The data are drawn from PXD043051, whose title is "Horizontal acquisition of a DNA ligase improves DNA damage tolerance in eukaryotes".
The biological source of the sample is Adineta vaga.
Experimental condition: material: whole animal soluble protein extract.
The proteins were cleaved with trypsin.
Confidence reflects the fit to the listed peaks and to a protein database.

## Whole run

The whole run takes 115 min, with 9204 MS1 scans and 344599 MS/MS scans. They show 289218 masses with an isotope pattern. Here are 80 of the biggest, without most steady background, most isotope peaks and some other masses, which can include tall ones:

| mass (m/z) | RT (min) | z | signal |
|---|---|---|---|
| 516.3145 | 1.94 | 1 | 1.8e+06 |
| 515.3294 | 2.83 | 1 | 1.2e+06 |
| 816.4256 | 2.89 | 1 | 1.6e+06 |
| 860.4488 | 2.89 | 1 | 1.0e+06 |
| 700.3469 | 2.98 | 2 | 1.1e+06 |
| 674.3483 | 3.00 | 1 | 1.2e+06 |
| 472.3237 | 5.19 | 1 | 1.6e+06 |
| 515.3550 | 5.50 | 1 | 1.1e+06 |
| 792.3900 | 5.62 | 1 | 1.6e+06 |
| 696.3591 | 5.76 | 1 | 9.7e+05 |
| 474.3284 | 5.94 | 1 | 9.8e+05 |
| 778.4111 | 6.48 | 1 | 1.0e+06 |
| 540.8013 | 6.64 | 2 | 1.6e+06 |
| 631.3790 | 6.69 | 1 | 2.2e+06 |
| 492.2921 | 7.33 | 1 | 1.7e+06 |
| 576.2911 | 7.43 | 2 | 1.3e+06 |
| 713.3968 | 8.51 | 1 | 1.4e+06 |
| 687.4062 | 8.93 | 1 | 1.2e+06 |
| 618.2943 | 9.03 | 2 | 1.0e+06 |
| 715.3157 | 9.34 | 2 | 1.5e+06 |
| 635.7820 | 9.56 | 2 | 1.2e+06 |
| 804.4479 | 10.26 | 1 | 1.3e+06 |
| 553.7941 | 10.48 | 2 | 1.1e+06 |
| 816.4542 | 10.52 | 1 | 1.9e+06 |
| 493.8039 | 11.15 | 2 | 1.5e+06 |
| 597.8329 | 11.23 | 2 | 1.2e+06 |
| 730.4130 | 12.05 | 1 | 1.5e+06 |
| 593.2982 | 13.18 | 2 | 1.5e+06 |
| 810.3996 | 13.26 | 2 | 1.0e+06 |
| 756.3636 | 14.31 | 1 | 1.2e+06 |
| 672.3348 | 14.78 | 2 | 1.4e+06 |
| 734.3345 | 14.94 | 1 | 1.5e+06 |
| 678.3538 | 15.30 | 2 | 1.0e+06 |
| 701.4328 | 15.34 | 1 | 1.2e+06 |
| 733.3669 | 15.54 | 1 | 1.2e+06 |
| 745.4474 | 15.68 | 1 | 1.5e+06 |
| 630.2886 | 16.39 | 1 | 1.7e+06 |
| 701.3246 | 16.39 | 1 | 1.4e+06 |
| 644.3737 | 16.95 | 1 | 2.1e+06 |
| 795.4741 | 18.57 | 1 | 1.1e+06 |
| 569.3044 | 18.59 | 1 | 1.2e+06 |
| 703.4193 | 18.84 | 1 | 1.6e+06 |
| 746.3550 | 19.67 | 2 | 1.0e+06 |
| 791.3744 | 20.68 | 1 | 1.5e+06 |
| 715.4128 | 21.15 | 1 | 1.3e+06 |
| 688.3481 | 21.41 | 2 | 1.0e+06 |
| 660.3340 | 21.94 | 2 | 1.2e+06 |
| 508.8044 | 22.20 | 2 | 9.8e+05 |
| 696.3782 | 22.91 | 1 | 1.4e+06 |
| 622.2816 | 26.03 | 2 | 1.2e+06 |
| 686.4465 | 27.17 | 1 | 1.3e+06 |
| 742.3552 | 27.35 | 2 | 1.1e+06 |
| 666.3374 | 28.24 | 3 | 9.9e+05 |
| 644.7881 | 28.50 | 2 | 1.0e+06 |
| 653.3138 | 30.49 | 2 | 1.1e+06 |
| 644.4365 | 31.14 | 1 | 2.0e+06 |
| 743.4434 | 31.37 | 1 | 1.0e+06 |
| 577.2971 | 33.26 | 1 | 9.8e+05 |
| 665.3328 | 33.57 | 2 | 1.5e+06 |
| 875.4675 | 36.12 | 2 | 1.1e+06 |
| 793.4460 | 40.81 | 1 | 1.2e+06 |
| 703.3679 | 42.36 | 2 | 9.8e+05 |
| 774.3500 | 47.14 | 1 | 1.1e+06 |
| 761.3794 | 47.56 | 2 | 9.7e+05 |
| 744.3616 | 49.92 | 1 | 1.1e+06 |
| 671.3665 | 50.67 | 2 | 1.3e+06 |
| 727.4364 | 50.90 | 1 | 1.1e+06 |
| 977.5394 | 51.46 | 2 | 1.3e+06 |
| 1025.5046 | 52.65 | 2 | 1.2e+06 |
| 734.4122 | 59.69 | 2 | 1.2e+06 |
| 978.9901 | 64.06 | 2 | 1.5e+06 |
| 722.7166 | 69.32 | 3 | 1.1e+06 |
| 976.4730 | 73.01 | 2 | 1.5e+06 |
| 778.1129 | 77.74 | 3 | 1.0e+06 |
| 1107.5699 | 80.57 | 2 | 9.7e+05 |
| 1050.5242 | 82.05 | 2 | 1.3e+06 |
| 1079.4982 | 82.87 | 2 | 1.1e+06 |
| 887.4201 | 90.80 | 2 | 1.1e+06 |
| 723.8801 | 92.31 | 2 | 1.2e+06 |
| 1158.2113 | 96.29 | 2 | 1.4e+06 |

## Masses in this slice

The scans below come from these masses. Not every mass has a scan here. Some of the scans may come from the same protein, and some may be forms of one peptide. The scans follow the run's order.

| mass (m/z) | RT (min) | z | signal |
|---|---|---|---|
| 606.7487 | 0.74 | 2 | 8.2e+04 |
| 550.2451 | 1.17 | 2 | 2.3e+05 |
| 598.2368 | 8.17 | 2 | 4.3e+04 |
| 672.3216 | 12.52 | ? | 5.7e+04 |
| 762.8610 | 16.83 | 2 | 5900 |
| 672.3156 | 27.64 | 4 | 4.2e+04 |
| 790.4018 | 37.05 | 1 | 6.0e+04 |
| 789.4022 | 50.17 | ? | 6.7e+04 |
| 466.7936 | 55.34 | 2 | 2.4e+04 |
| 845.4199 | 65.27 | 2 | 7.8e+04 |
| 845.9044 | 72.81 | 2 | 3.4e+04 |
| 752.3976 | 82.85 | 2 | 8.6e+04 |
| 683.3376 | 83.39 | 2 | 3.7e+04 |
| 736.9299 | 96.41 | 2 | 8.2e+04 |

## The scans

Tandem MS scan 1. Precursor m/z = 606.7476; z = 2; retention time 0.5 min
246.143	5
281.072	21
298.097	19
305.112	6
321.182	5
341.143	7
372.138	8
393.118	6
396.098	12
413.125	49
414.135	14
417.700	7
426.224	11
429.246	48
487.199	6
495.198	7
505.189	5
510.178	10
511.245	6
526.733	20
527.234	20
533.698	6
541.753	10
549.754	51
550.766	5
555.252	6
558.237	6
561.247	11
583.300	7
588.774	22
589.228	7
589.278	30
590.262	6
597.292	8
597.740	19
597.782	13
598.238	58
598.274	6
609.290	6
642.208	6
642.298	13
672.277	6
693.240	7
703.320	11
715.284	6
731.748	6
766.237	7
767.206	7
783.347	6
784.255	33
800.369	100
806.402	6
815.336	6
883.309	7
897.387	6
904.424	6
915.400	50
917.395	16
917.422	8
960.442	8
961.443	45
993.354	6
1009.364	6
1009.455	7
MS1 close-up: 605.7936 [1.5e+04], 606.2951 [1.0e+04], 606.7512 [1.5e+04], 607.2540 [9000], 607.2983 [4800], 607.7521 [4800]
Peptide: C[+57.0215]HDPC[+57.0215]NPQGK, confident
Peak identities:
800.369	y7+
598.238	p-NH3++
915.400	y8+
413.125	b3+
429.246	y4+
784.255	b6+
527.234	y9++ iso1
526.733	y9++
298.097	b2+
597.740	p-H2O++
703.320	y6+
510.178	b4+
766.237	b6-H2O+
1009.364	b8+
783.347	y7-NH3+
533.698	b9++
897.387	y8-H2O+
505.189	b8++

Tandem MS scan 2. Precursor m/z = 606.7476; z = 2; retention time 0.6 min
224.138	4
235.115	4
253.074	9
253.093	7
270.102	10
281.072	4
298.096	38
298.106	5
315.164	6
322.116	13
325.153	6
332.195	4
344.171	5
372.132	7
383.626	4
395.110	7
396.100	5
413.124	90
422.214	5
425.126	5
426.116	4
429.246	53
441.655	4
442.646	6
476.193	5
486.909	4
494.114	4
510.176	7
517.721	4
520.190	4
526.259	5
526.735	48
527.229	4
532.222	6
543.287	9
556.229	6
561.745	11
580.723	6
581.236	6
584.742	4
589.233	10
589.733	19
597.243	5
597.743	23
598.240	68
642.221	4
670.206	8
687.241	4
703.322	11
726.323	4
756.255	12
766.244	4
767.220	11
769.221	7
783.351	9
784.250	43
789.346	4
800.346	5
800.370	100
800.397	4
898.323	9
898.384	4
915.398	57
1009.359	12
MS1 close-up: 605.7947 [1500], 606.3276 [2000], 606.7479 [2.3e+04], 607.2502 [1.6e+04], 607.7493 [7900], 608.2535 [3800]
Same precursor as scan 1 and at about the same time. The peaks in common include that scan's b4+, b6+, b8+, y4+, y6+, y7+, y8+ and y9++.
Peptide: C[+57.0215]HDPC[+57.0215]NPQGK, confident
Peak identities:
800.370	y7+
413.124	b3+
598.240	p-NH3++
915.398	y8+
429.246	y4+
526.735	y9++
784.250	b6+
298.096	b2+
597.743	p-H2O++
1009.359	b8+
756.255	a6+
703.322	y6+
767.220	b6-NH3+
270.102	a2+
543.287	y5+
783.351	y7-NH3+
670.206	b5+
372.132	int. PC[+57.0215]N
253.093	int. HD
510.176	b4+
395.110	b3-H2O+
315.164	y3-NH3+
526.259	y5-NH3+
597.243	int. PC[+57.0215]NPQ
332.195	y3+
517.721	y9-H2O++
766.244	b6-H2O+
383.626	b6-H2O++

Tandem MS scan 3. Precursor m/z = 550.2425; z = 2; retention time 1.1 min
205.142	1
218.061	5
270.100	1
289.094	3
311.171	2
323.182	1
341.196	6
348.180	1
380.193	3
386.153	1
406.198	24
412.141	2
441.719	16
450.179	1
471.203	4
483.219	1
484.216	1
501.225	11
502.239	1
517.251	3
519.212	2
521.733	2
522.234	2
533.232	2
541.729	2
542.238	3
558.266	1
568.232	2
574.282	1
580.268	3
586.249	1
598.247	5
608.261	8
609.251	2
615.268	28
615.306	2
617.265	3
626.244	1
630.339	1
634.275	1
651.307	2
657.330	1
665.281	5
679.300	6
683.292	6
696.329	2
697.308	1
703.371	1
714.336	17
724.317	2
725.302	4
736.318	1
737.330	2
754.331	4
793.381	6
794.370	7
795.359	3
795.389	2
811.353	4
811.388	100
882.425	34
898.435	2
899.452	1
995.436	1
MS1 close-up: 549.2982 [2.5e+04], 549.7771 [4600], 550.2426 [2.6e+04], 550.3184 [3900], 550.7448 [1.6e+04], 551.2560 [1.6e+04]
Peptide: GC[+57.0215]APVNC[+57.0215]HGK, confident
Peak identities:
811.388	y7+
882.425	y8+
615.268	y5+
406.198	y7++
714.336	y6+
441.719	y8++
501.225	y4+
608.261	int. PVNC[+57.0215]H
794.370	y7-NH3+
341.196	y3+
598.247	y5-NH3+
665.281	int. PVNC[+57.0215]HG
218.061	b2+
471.203	int. PVNC[+57.0215]
289.094	b3+
412.141	int. NC[+57.0215]H
311.171	int. PVN
541.729	p-NH3++
521.733	y9++
323.182	y3-H2O+
697.308	y6-NH3+
386.153	b4+

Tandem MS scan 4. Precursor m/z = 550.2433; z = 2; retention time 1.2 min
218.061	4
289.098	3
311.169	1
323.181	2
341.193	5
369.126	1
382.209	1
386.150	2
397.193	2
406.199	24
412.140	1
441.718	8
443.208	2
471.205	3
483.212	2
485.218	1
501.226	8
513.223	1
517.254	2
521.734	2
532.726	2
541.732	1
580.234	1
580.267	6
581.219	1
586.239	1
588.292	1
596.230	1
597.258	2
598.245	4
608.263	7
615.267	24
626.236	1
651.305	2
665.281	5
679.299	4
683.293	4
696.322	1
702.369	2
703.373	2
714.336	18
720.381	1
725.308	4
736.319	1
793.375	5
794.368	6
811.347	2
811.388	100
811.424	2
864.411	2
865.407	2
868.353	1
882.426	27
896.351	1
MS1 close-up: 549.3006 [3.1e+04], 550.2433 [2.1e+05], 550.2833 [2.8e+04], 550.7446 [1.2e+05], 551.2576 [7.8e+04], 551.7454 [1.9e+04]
The same precursor as scan 3 and at about the same time. The peaks in common include that scan's y4+, y5+, y6+, y7+, y7++, y8+, y8++ and y9++.
Peptide: GC[+57.0215]APVNC[+57.0215]HGK, confident
Peak identities:
811.388	y7+
882.426	y8+
615.267	y5+
406.199	y7++
714.336	y6+
501.226	y4+
441.718	y8++
608.263	int. PVNC[+57.0215]H
794.368	y7-NH3+
341.193	y3+
665.281	int. PVNC[+57.0215]HG
218.061	b2+
598.245	y5-NH3+
289.098	b3+
471.205	int. PVNC[+57.0215]
865.407	y8-NH3+
386.150	b4+
483.212	y4-H2O+
323.181	y3-H2O+
521.734	y9++
412.140	int. NC[+57.0215]H
896.351	b8+
541.732	p-NH3++
311.169	int. PVN
382.209	int. APVN
485.218	b5+
513.223	y9-NH3++
868.353	a8+

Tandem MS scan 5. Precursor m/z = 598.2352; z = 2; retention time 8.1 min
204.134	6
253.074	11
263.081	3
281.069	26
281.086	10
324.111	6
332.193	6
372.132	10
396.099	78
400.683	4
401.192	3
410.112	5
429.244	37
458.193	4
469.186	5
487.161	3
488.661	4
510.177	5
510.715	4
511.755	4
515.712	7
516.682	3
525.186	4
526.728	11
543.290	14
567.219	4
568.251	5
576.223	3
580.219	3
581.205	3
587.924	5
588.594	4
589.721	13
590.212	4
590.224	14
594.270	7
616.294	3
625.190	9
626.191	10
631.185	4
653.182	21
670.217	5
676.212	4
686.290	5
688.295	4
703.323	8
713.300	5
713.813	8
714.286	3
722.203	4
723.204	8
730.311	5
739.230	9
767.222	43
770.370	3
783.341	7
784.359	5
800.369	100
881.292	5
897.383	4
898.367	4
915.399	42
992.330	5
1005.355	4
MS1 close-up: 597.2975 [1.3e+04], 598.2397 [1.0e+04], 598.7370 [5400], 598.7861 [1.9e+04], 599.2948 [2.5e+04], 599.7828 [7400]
Against scan 1, this peptide measures about 17.02 Da lighter. Recurring here: that scan's y4+, y6+, y7+, y8+ and y9++. Moved by the same mass, divided by the ion's charge: scan 1's b2+ to 281.069, b3+ to 396.099, b6+ to 767.222, b8+ to 992.330, b9++ to 525.186.
Peptide: C[+39.9949]HDPC[+57.0215]NPQGK, fairly confident
Peak identities:
800.369	y7+
396.099	b3+
767.222	b6+
915.399	y8+
429.244	y4+
281.069	b2+
653.182	b5+
590.224	p-NH3++ iso1
543.290	y5+
589.721	p-NH3++
253.074	a2+
526.728	y9++
372.132	int. PC[+57.0215]N
625.190	a5+
739.230	a6+
703.323	y6+
783.341	y7-NH3+
204.134	y2+
332.193	y3+
686.290	y6-NH3+
510.177	int. HDPC[+57.0215]
992.330	b8+
469.186	int. PC[+57.0215]NP
898.367	y8-NH3+
897.383	y8-H2O+
525.186	b9++
400.683	y7++
487.161	int. DPC[+57.0215]N

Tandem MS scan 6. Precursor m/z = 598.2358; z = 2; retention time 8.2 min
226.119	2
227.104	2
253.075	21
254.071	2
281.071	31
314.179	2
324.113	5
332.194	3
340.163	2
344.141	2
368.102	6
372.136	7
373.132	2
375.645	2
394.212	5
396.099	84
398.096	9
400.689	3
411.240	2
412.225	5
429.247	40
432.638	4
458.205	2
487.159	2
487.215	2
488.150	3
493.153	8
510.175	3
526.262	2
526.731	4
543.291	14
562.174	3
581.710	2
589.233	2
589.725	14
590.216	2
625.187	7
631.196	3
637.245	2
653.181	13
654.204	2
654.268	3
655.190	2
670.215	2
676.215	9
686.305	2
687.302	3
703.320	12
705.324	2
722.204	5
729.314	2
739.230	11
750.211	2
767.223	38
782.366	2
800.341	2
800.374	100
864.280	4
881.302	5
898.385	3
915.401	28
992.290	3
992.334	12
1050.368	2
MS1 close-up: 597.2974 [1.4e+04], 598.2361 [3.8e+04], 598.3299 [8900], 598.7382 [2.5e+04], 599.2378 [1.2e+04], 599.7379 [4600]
Same precursor as scan 5 and at about the same time. The peaks in common include scan 5's y3+, y4+, y5+, y6+, y7+, y7++, y8+ and y9++.
Peptide: C[+39.9949]HDPC[+57.0215]NPQGK, fairly confident
Peak identities:
800.374	y7+
396.099	b3+
429.247	y4+
767.223	b6+
281.071	b2+
915.401	y8+
253.075	a2+
543.291	y5+
589.725	p-NH3++
653.181	b5+
992.334	b8+
703.320	y6+
739.230	a6+
493.153	b4+
625.187	a5+
372.136	int. PC[+57.0215]N
368.102	a3+
412.225	y4-NH3+
526.731	y9++
432.638	b7++
864.280	b7+
400.689	y7++
898.385	y8-NH3+
510.175	int. HDPC[+57.0215]
654.268	int. PC[+57.0215]NPQG
332.194	y3+
487.159	int. DPC[+57.0215]N
526.262	y5-NH3+
458.205	y8++
589.233	p-H2O++
340.163	int. NPQ
226.119	int. PQ

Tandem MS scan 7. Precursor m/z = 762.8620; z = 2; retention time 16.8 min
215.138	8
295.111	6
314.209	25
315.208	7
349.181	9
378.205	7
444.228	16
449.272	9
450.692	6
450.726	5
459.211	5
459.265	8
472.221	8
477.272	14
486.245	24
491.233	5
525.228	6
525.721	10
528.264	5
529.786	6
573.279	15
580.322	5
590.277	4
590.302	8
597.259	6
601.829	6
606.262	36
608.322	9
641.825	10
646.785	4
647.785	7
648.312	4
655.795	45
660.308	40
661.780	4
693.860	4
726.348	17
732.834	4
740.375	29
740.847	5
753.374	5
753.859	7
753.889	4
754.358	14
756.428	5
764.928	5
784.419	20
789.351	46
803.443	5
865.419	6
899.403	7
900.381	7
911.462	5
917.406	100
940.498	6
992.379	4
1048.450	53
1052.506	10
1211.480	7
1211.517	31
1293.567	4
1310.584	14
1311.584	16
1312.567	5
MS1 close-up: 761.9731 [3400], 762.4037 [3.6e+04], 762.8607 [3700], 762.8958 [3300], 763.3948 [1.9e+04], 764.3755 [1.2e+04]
Peptide: TIVYMQESSHSSR, confident
Peak identities:
917.406	y8+
1048.450	y9+
789.351	y7+
655.795	y11++
660.308	y6+
606.262	y10++
1211.517	y10+
314.209	b3+
486.245	y4+
1311.584	y11+ iso1
573.279	y5+
477.272	b4+
1310.584	y11+
349.181	y3+
215.138	b2+
590.302	b5-H2O+
459.265	b4-H2O+
900.381	y8-NH3+
899.403	y8-H2O+
753.859	p-H2O++
450.692	y8-NH3++
597.259	y10-H2O++
295.111	int. YM
865.419	b7+
459.211	y8++
1293.567	y11-NH3+
646.785	y11-H2O++

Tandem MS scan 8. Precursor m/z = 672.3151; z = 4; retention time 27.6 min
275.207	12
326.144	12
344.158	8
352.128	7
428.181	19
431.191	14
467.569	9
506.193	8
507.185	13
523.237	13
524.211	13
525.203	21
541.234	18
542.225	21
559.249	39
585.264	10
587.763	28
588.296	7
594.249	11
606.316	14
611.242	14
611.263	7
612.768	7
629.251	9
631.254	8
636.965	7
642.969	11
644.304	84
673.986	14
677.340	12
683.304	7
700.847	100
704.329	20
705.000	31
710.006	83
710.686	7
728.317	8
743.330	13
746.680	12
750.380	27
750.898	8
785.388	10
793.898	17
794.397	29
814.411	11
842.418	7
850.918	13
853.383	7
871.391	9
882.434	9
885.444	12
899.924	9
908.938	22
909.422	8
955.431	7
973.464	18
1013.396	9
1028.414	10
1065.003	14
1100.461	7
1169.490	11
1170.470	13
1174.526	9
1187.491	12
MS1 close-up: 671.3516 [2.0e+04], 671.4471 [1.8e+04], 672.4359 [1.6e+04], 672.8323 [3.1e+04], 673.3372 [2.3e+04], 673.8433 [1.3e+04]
Peptide: unknown

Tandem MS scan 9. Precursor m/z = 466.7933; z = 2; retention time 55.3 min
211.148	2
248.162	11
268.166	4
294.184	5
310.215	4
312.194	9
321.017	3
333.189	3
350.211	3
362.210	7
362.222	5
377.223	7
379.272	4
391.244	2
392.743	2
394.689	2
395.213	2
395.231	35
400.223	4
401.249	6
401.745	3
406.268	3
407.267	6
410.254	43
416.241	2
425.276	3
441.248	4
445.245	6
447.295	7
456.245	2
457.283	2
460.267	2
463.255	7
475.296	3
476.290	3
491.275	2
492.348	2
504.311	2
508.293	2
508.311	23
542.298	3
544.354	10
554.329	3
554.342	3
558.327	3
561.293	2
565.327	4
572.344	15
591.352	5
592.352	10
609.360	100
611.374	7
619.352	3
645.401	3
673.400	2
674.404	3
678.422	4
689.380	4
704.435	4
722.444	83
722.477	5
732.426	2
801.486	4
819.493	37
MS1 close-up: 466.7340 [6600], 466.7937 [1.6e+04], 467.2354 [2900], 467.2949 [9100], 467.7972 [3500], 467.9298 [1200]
Peptide: IPITIFTK, confident
Peak identities:
609.360	y5+
722.444	y6+
410.254	y7++
819.493	y7+
395.231	y3+
508.311	y4+
572.344	int. PITIF
248.162	y2+
312.194	int. PIT
463.255	int. TIFT
362.210	int. TIF
377.223	y3-H2O+
407.267	b4-H2O+
401.249	y7-H2O++
591.352	y5-H2O+
704.435	y6-H2O+
801.486	y7-H2O+
401.745	y7-NH3++
425.276	b4+
211.148	b2+

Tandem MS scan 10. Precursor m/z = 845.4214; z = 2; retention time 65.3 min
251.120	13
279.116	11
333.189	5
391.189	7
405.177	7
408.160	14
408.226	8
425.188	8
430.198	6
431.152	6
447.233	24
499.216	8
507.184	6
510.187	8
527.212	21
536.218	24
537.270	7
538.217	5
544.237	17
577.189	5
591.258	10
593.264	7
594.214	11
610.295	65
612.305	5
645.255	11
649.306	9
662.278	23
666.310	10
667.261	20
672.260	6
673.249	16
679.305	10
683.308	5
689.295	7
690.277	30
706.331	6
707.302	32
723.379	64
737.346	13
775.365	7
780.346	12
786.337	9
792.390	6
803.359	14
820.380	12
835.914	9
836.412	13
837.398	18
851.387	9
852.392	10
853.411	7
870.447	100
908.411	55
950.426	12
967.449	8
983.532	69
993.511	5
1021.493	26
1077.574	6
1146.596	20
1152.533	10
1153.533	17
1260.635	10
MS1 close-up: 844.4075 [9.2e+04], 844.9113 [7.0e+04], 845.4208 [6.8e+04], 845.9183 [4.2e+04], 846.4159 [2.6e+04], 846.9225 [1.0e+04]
Peptide: LSDNNYLFLYNSAR, confident
Peak identities:
870.447	y7+
983.532	y8+
610.295	y5+
723.379	y6+
707.302	b6+
690.277	b6-NH3+
447.233	y4+
527.212	b5-NH3+
1146.596	y9+
544.237	b5+
803.359	b7-NH3+
836.412	p-H2O++
820.380	b7+
950.426	b8-NH3+
1260.635	y10+
679.305	a6+
967.449	b8+
593.264	y5-NH3+
689.295	b6-H2O+
853.411	y7-NH3+
430.198	b4+
431.152	int. SDNN
792.390	a7+
507.184	int. DNNY
333.189	y3+
Probably mixed in: MFEQMIGNAEEFNK (2+), giving b2+ 279.116, b3+ 408.160, y3+ 408.226, b4+ 536.218, y4+ 537.270, y5+ 666.310, b5+ 667.261, y6+ 737.346, b6+ 780.346, y7+ 851.387, y8+ 908.411, y9+ 1021.493, y10+ 1152.533

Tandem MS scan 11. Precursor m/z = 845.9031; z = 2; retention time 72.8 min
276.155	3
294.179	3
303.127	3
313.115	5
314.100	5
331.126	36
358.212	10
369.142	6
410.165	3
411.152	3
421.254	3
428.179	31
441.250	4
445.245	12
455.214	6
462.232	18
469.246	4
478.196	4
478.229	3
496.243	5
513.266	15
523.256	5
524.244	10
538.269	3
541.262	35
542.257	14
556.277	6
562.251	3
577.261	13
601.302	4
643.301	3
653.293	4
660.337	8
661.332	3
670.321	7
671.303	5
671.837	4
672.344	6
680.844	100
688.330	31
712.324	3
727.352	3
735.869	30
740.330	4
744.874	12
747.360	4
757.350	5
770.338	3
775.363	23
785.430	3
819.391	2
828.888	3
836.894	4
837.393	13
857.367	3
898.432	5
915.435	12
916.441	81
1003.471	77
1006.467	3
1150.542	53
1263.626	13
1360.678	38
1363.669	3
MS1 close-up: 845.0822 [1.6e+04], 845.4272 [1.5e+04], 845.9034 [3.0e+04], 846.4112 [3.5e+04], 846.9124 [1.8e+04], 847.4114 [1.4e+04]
Peptide: SDQPLFSPELDWEK, confident
Peak identities:
680.844	y11++
916.441	y7+
1003.471	y8+
1150.542	y9+
1360.678	y11+
331.126	b3+
541.262	b5+
428.179	b4+
688.330	b6+
735.869	y12-H2O++
775.363	b7+
462.232	y3+
513.266	a5+
1263.626	y10+
837.393	p-NH3++
577.261	y4+
744.874	y12++
445.245	int. PLFS
358.212	int. PLF
660.337	a6+
670.321	b6-H2O+
455.214	int. PELD
672.344	y11-H2O++ iso1
314.100	b3-NH3+
313.115	b3-H2O+
757.350	b7-H2O+
671.303	b6-NH3+
523.256	b5-H2O+
898.432	y7-H2O+
671.837	y11-H2O++
836.894	p-H2O++
770.338	int. PELDWE
411.152	b4-NH3+
276.155	y2+
303.127	a3+
410.165	b4-H2O+
819.391	y6+

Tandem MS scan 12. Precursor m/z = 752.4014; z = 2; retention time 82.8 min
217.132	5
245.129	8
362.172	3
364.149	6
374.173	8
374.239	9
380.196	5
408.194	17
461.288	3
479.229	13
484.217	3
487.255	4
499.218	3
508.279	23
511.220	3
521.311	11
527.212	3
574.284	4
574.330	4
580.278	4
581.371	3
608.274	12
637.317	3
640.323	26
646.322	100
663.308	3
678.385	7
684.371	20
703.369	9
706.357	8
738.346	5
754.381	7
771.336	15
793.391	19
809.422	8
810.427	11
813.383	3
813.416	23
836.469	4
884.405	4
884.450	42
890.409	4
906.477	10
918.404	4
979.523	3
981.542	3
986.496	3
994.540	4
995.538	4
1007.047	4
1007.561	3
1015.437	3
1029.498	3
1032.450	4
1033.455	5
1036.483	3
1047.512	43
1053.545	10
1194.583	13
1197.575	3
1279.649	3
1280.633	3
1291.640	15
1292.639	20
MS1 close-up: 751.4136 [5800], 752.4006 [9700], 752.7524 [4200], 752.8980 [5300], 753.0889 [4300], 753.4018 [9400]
Peptide: VLPFYAEYFNIK, confident
Peak identities:
646.322	y10++
1047.512	y8+
884.450	y7+
813.416	y6+
684.371	y5+
1292.639	y10+ iso1
408.194	int. PFY
1291.640	y10+
771.336	int. PFYAEY
1194.583	y9+
479.229	int. PFYA
608.274	int. PFYAE
521.311	y4+
374.239	y3+
245.129	int. PF
364.149	int. YAE
217.132	int. PF-CO
1029.498	y8-H2O+
637.317	y10-H2O++
511.220	int. FYAE
527.212	int. YAEY

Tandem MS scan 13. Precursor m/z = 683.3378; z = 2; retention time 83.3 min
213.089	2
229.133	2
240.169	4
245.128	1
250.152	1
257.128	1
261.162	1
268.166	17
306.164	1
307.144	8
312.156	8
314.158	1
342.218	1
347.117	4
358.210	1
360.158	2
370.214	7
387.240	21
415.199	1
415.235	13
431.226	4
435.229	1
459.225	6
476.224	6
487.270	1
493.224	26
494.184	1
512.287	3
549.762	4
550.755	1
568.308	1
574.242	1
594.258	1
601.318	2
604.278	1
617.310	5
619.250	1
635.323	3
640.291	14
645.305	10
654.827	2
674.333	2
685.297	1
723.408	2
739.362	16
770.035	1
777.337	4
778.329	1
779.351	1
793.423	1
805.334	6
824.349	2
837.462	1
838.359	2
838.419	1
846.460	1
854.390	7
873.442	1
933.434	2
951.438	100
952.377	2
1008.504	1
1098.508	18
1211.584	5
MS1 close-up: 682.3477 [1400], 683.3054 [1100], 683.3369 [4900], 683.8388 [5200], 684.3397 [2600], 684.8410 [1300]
Peptide: GPLFPDVFWC[+57.0215]K, confident
Peak identities:
951.438	y7+
493.224	y3+
387.240	a4+
1098.508	y8+
268.166	b3+
739.362	y5+
640.291	y4+
415.235	b4+
645.305	int. PDVFW
312.156	int. PDV
307.144	y2+
854.390	y6+
476.224	y7++
459.225	int. FPDV
805.334	int. PDVFWC[+57.0215]
1211.584	y9+
240.169	a3+
347.117	int. WC[+57.0215]
549.762	y8++
512.287	b5+
213.089	int. PD
360.158	int. FPD
654.827	y10++
933.434	y7-H2O+
674.333	p-H2O++
494.184	int. FWC[+57.0215]
250.152	b3-H2O+
245.128	int. FP
261.162	int. LF

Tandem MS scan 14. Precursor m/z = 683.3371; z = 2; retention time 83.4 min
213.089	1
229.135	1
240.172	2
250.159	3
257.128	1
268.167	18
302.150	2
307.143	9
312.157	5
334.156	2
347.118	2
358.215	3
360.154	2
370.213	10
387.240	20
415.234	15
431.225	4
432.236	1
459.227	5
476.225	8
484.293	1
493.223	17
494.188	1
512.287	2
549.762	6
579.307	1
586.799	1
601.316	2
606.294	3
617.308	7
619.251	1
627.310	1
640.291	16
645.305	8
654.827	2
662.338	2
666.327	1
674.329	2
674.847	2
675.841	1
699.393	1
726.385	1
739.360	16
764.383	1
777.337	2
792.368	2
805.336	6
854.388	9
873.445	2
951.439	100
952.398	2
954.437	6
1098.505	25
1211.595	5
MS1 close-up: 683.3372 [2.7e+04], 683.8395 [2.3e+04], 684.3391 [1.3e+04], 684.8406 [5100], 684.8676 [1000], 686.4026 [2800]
The same precursor as scan 13 and at about the same time. The peaks in common include that scan's y5+, y6+, y7+, y7++, y8+, y8++, y9+ and y10++.
Peptide: GPLFPDVFWC[+57.0215]K, confident
Peak identities:
951.439	y7+
1098.505	y8+
387.240	a4+
268.167	b3+
493.223	y3+
640.291	y4+
739.360	y5+
415.234	b4+
854.388	y6+
307.143	y2+
476.225	y7++
645.305	int. PDVFW
805.336	int. PDVFWC[+57.0215]
549.762	y8++
459.227	int. FPDV
1211.595	y9+
312.157	int. PDV
358.215	int. PLF
606.294	y9++
250.159	b3-H2O+
674.329	p-H2O++
240.172	a3+
512.287	b5+
654.827	y10++
360.154	int. FPD
347.118	int. WC[+57.0215]
873.445	b8+
334.156	int. FW
494.188	int. FWC[+57.0215]
484.293	a5+
627.310	b6+
726.385	b7+
213.089	int. PD

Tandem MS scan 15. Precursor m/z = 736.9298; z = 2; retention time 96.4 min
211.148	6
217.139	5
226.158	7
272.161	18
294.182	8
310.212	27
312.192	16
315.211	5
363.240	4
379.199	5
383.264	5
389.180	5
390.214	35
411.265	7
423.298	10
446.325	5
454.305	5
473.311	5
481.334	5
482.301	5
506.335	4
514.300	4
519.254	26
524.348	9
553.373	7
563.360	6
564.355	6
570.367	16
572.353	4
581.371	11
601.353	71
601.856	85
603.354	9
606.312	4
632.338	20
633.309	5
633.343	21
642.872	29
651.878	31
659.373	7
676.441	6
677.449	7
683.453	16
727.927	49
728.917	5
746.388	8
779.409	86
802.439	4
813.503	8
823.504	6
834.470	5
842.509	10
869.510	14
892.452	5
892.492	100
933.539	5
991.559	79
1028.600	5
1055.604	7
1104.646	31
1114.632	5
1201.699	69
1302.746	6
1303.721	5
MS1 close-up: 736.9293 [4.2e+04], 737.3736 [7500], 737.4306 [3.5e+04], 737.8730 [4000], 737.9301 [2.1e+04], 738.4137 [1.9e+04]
Peptide: GLTPLVIFVE[+14.0157]GWK, tentative
Peak identities:
892.492	y7+
779.409	y6+
601.856	y10++ iso1
991.559	y8+
601.353	y10++
1201.699	y10+
727.927	p-H2O++
390.214	y3+
651.878	y11++
1104.646	y9+
642.872	y11-H2O++
310.212	int. PLV
632.338	y5+
272.161	b3+
570.367	int. PLVIF
312.192	int. LTP
581.371	b6+
423.298	int. PLVI
294.182	int. LTP-H2O
553.373	a6+
563.360	b6-H2O+
823.504	b8-H2O+
676.441	b7-H2O+
1302.746	y11+
454.305	a5+
482.301	b5+
473.311	int. LVIF

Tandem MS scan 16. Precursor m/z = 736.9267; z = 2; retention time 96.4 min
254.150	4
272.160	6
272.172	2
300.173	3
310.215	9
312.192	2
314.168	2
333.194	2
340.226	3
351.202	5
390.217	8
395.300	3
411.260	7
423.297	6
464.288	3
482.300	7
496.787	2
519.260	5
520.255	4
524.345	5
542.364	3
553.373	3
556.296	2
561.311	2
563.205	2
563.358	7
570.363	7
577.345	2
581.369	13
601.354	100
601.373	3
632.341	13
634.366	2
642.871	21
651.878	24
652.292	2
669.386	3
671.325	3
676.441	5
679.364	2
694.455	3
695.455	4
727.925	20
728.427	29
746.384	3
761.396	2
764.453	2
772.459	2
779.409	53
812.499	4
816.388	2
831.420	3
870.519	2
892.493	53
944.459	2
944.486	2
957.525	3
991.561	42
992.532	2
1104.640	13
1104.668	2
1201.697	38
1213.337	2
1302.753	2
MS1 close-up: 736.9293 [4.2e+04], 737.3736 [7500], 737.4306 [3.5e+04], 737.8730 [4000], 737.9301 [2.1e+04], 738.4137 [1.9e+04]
Peptide: GLTPLVIFVE[+14.0157]GWK, tentative
Peak identities:
601.354	y10++
892.493	y7+
779.409	y6+
991.561	y8+
1201.697	y10+
728.427	p-NH3++
651.878	y11++
642.871	y11-H2O++
727.925	p-H2O++
1104.640	y9+
632.341	y5+
581.369	b6+
310.215	int. PLV
390.217	y3+
570.363	int. PLVIF
411.260	int. TPLV
563.358	b6-H2O+
482.300	b5+
423.297	int. PLVI
272.160	b3+
351.202	b4-H2O+
676.441	b7-H2O+
254.150	b3-H2O+
694.455	b7+
464.288	b5-H2O+
553.373	a6+
333.194	y2+
1302.753	y11+
312.192	int. LTP
761.396	y6-H2O+

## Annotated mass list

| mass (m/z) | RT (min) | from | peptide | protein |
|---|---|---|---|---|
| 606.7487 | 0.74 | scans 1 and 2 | C[+57.0215]HDPC[+57.0215]NPQGK | BPTI/Kunitz inhibitor domain-containing protein (A0A815XL34) |
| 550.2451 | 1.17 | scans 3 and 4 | GC[+57.0215]APVNC[+57.0215]HGK | BPTI/Kunitz inhibitor domain-containing protein (A0A815XL34) |
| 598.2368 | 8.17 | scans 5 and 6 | C[+39.9949]HDPC[+57.0215]NPQGK | BPTI/Kunitz inhibitor domain-containing protein (A0A815XL34) |
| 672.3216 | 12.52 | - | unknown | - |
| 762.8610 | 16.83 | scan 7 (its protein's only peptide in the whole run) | TIVYMQESSHSSR | E3 ubiquitin-protein ligase RBBP6-like (A0A814B4E1) (rests on one peptide) |
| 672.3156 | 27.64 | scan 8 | unknown | - |
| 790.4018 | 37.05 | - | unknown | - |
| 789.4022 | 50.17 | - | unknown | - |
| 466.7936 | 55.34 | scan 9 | IPITIFTK | Aminopeptidase (A0A815A0M2) |
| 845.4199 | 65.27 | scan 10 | LSDNNYLFLYNSAR | Uncharacterized protein (A0A816B9W3) |
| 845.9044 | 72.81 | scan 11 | SDQPLFSPELDWEK | Uncharacterized protein (A0A816B9W3) |
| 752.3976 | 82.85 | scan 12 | VLPFYAEYFNIK | Aminopeptidase (A0A815A0M2) |
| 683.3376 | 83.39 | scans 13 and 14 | GPLFPDVFWC[+57.0215]K | Uncharacterized protein (A0A816B9W3) |
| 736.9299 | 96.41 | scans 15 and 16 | GLTPLVIFVE[+14.0157]GWK (only a guess) | Uncharacterized protein (A0A816B9W3), if the peptide is right |

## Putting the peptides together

- Scans 1, 2, 3, 4, 5 and 6: 2 peptides of BPTI/Kunitz inhibitor domain-containing protein (XAT740_LOCUS43461, A0A815XL34, Adineta ricciae). These scans cover residues 33-42 and 61-70 of its 165 residues.
- Scans 9 and 12: 2 peptides of Aminopeptidase (BJG266_LOCUS29571, A0A815A0M2, Adineta steineri). These scans cover residues 246-257 and 500-507 of its 870 residues.
- Scans 10, 11, 13 and 14: 3 peptides of Uncharacterized protein (XAT740_LOCUS48442, A0A816B9W3, Adineta ricciae). These scans cover residues 174-184, 245-258 and 292-305 of its 381 residues. Scans 15 and 16 may belong here too.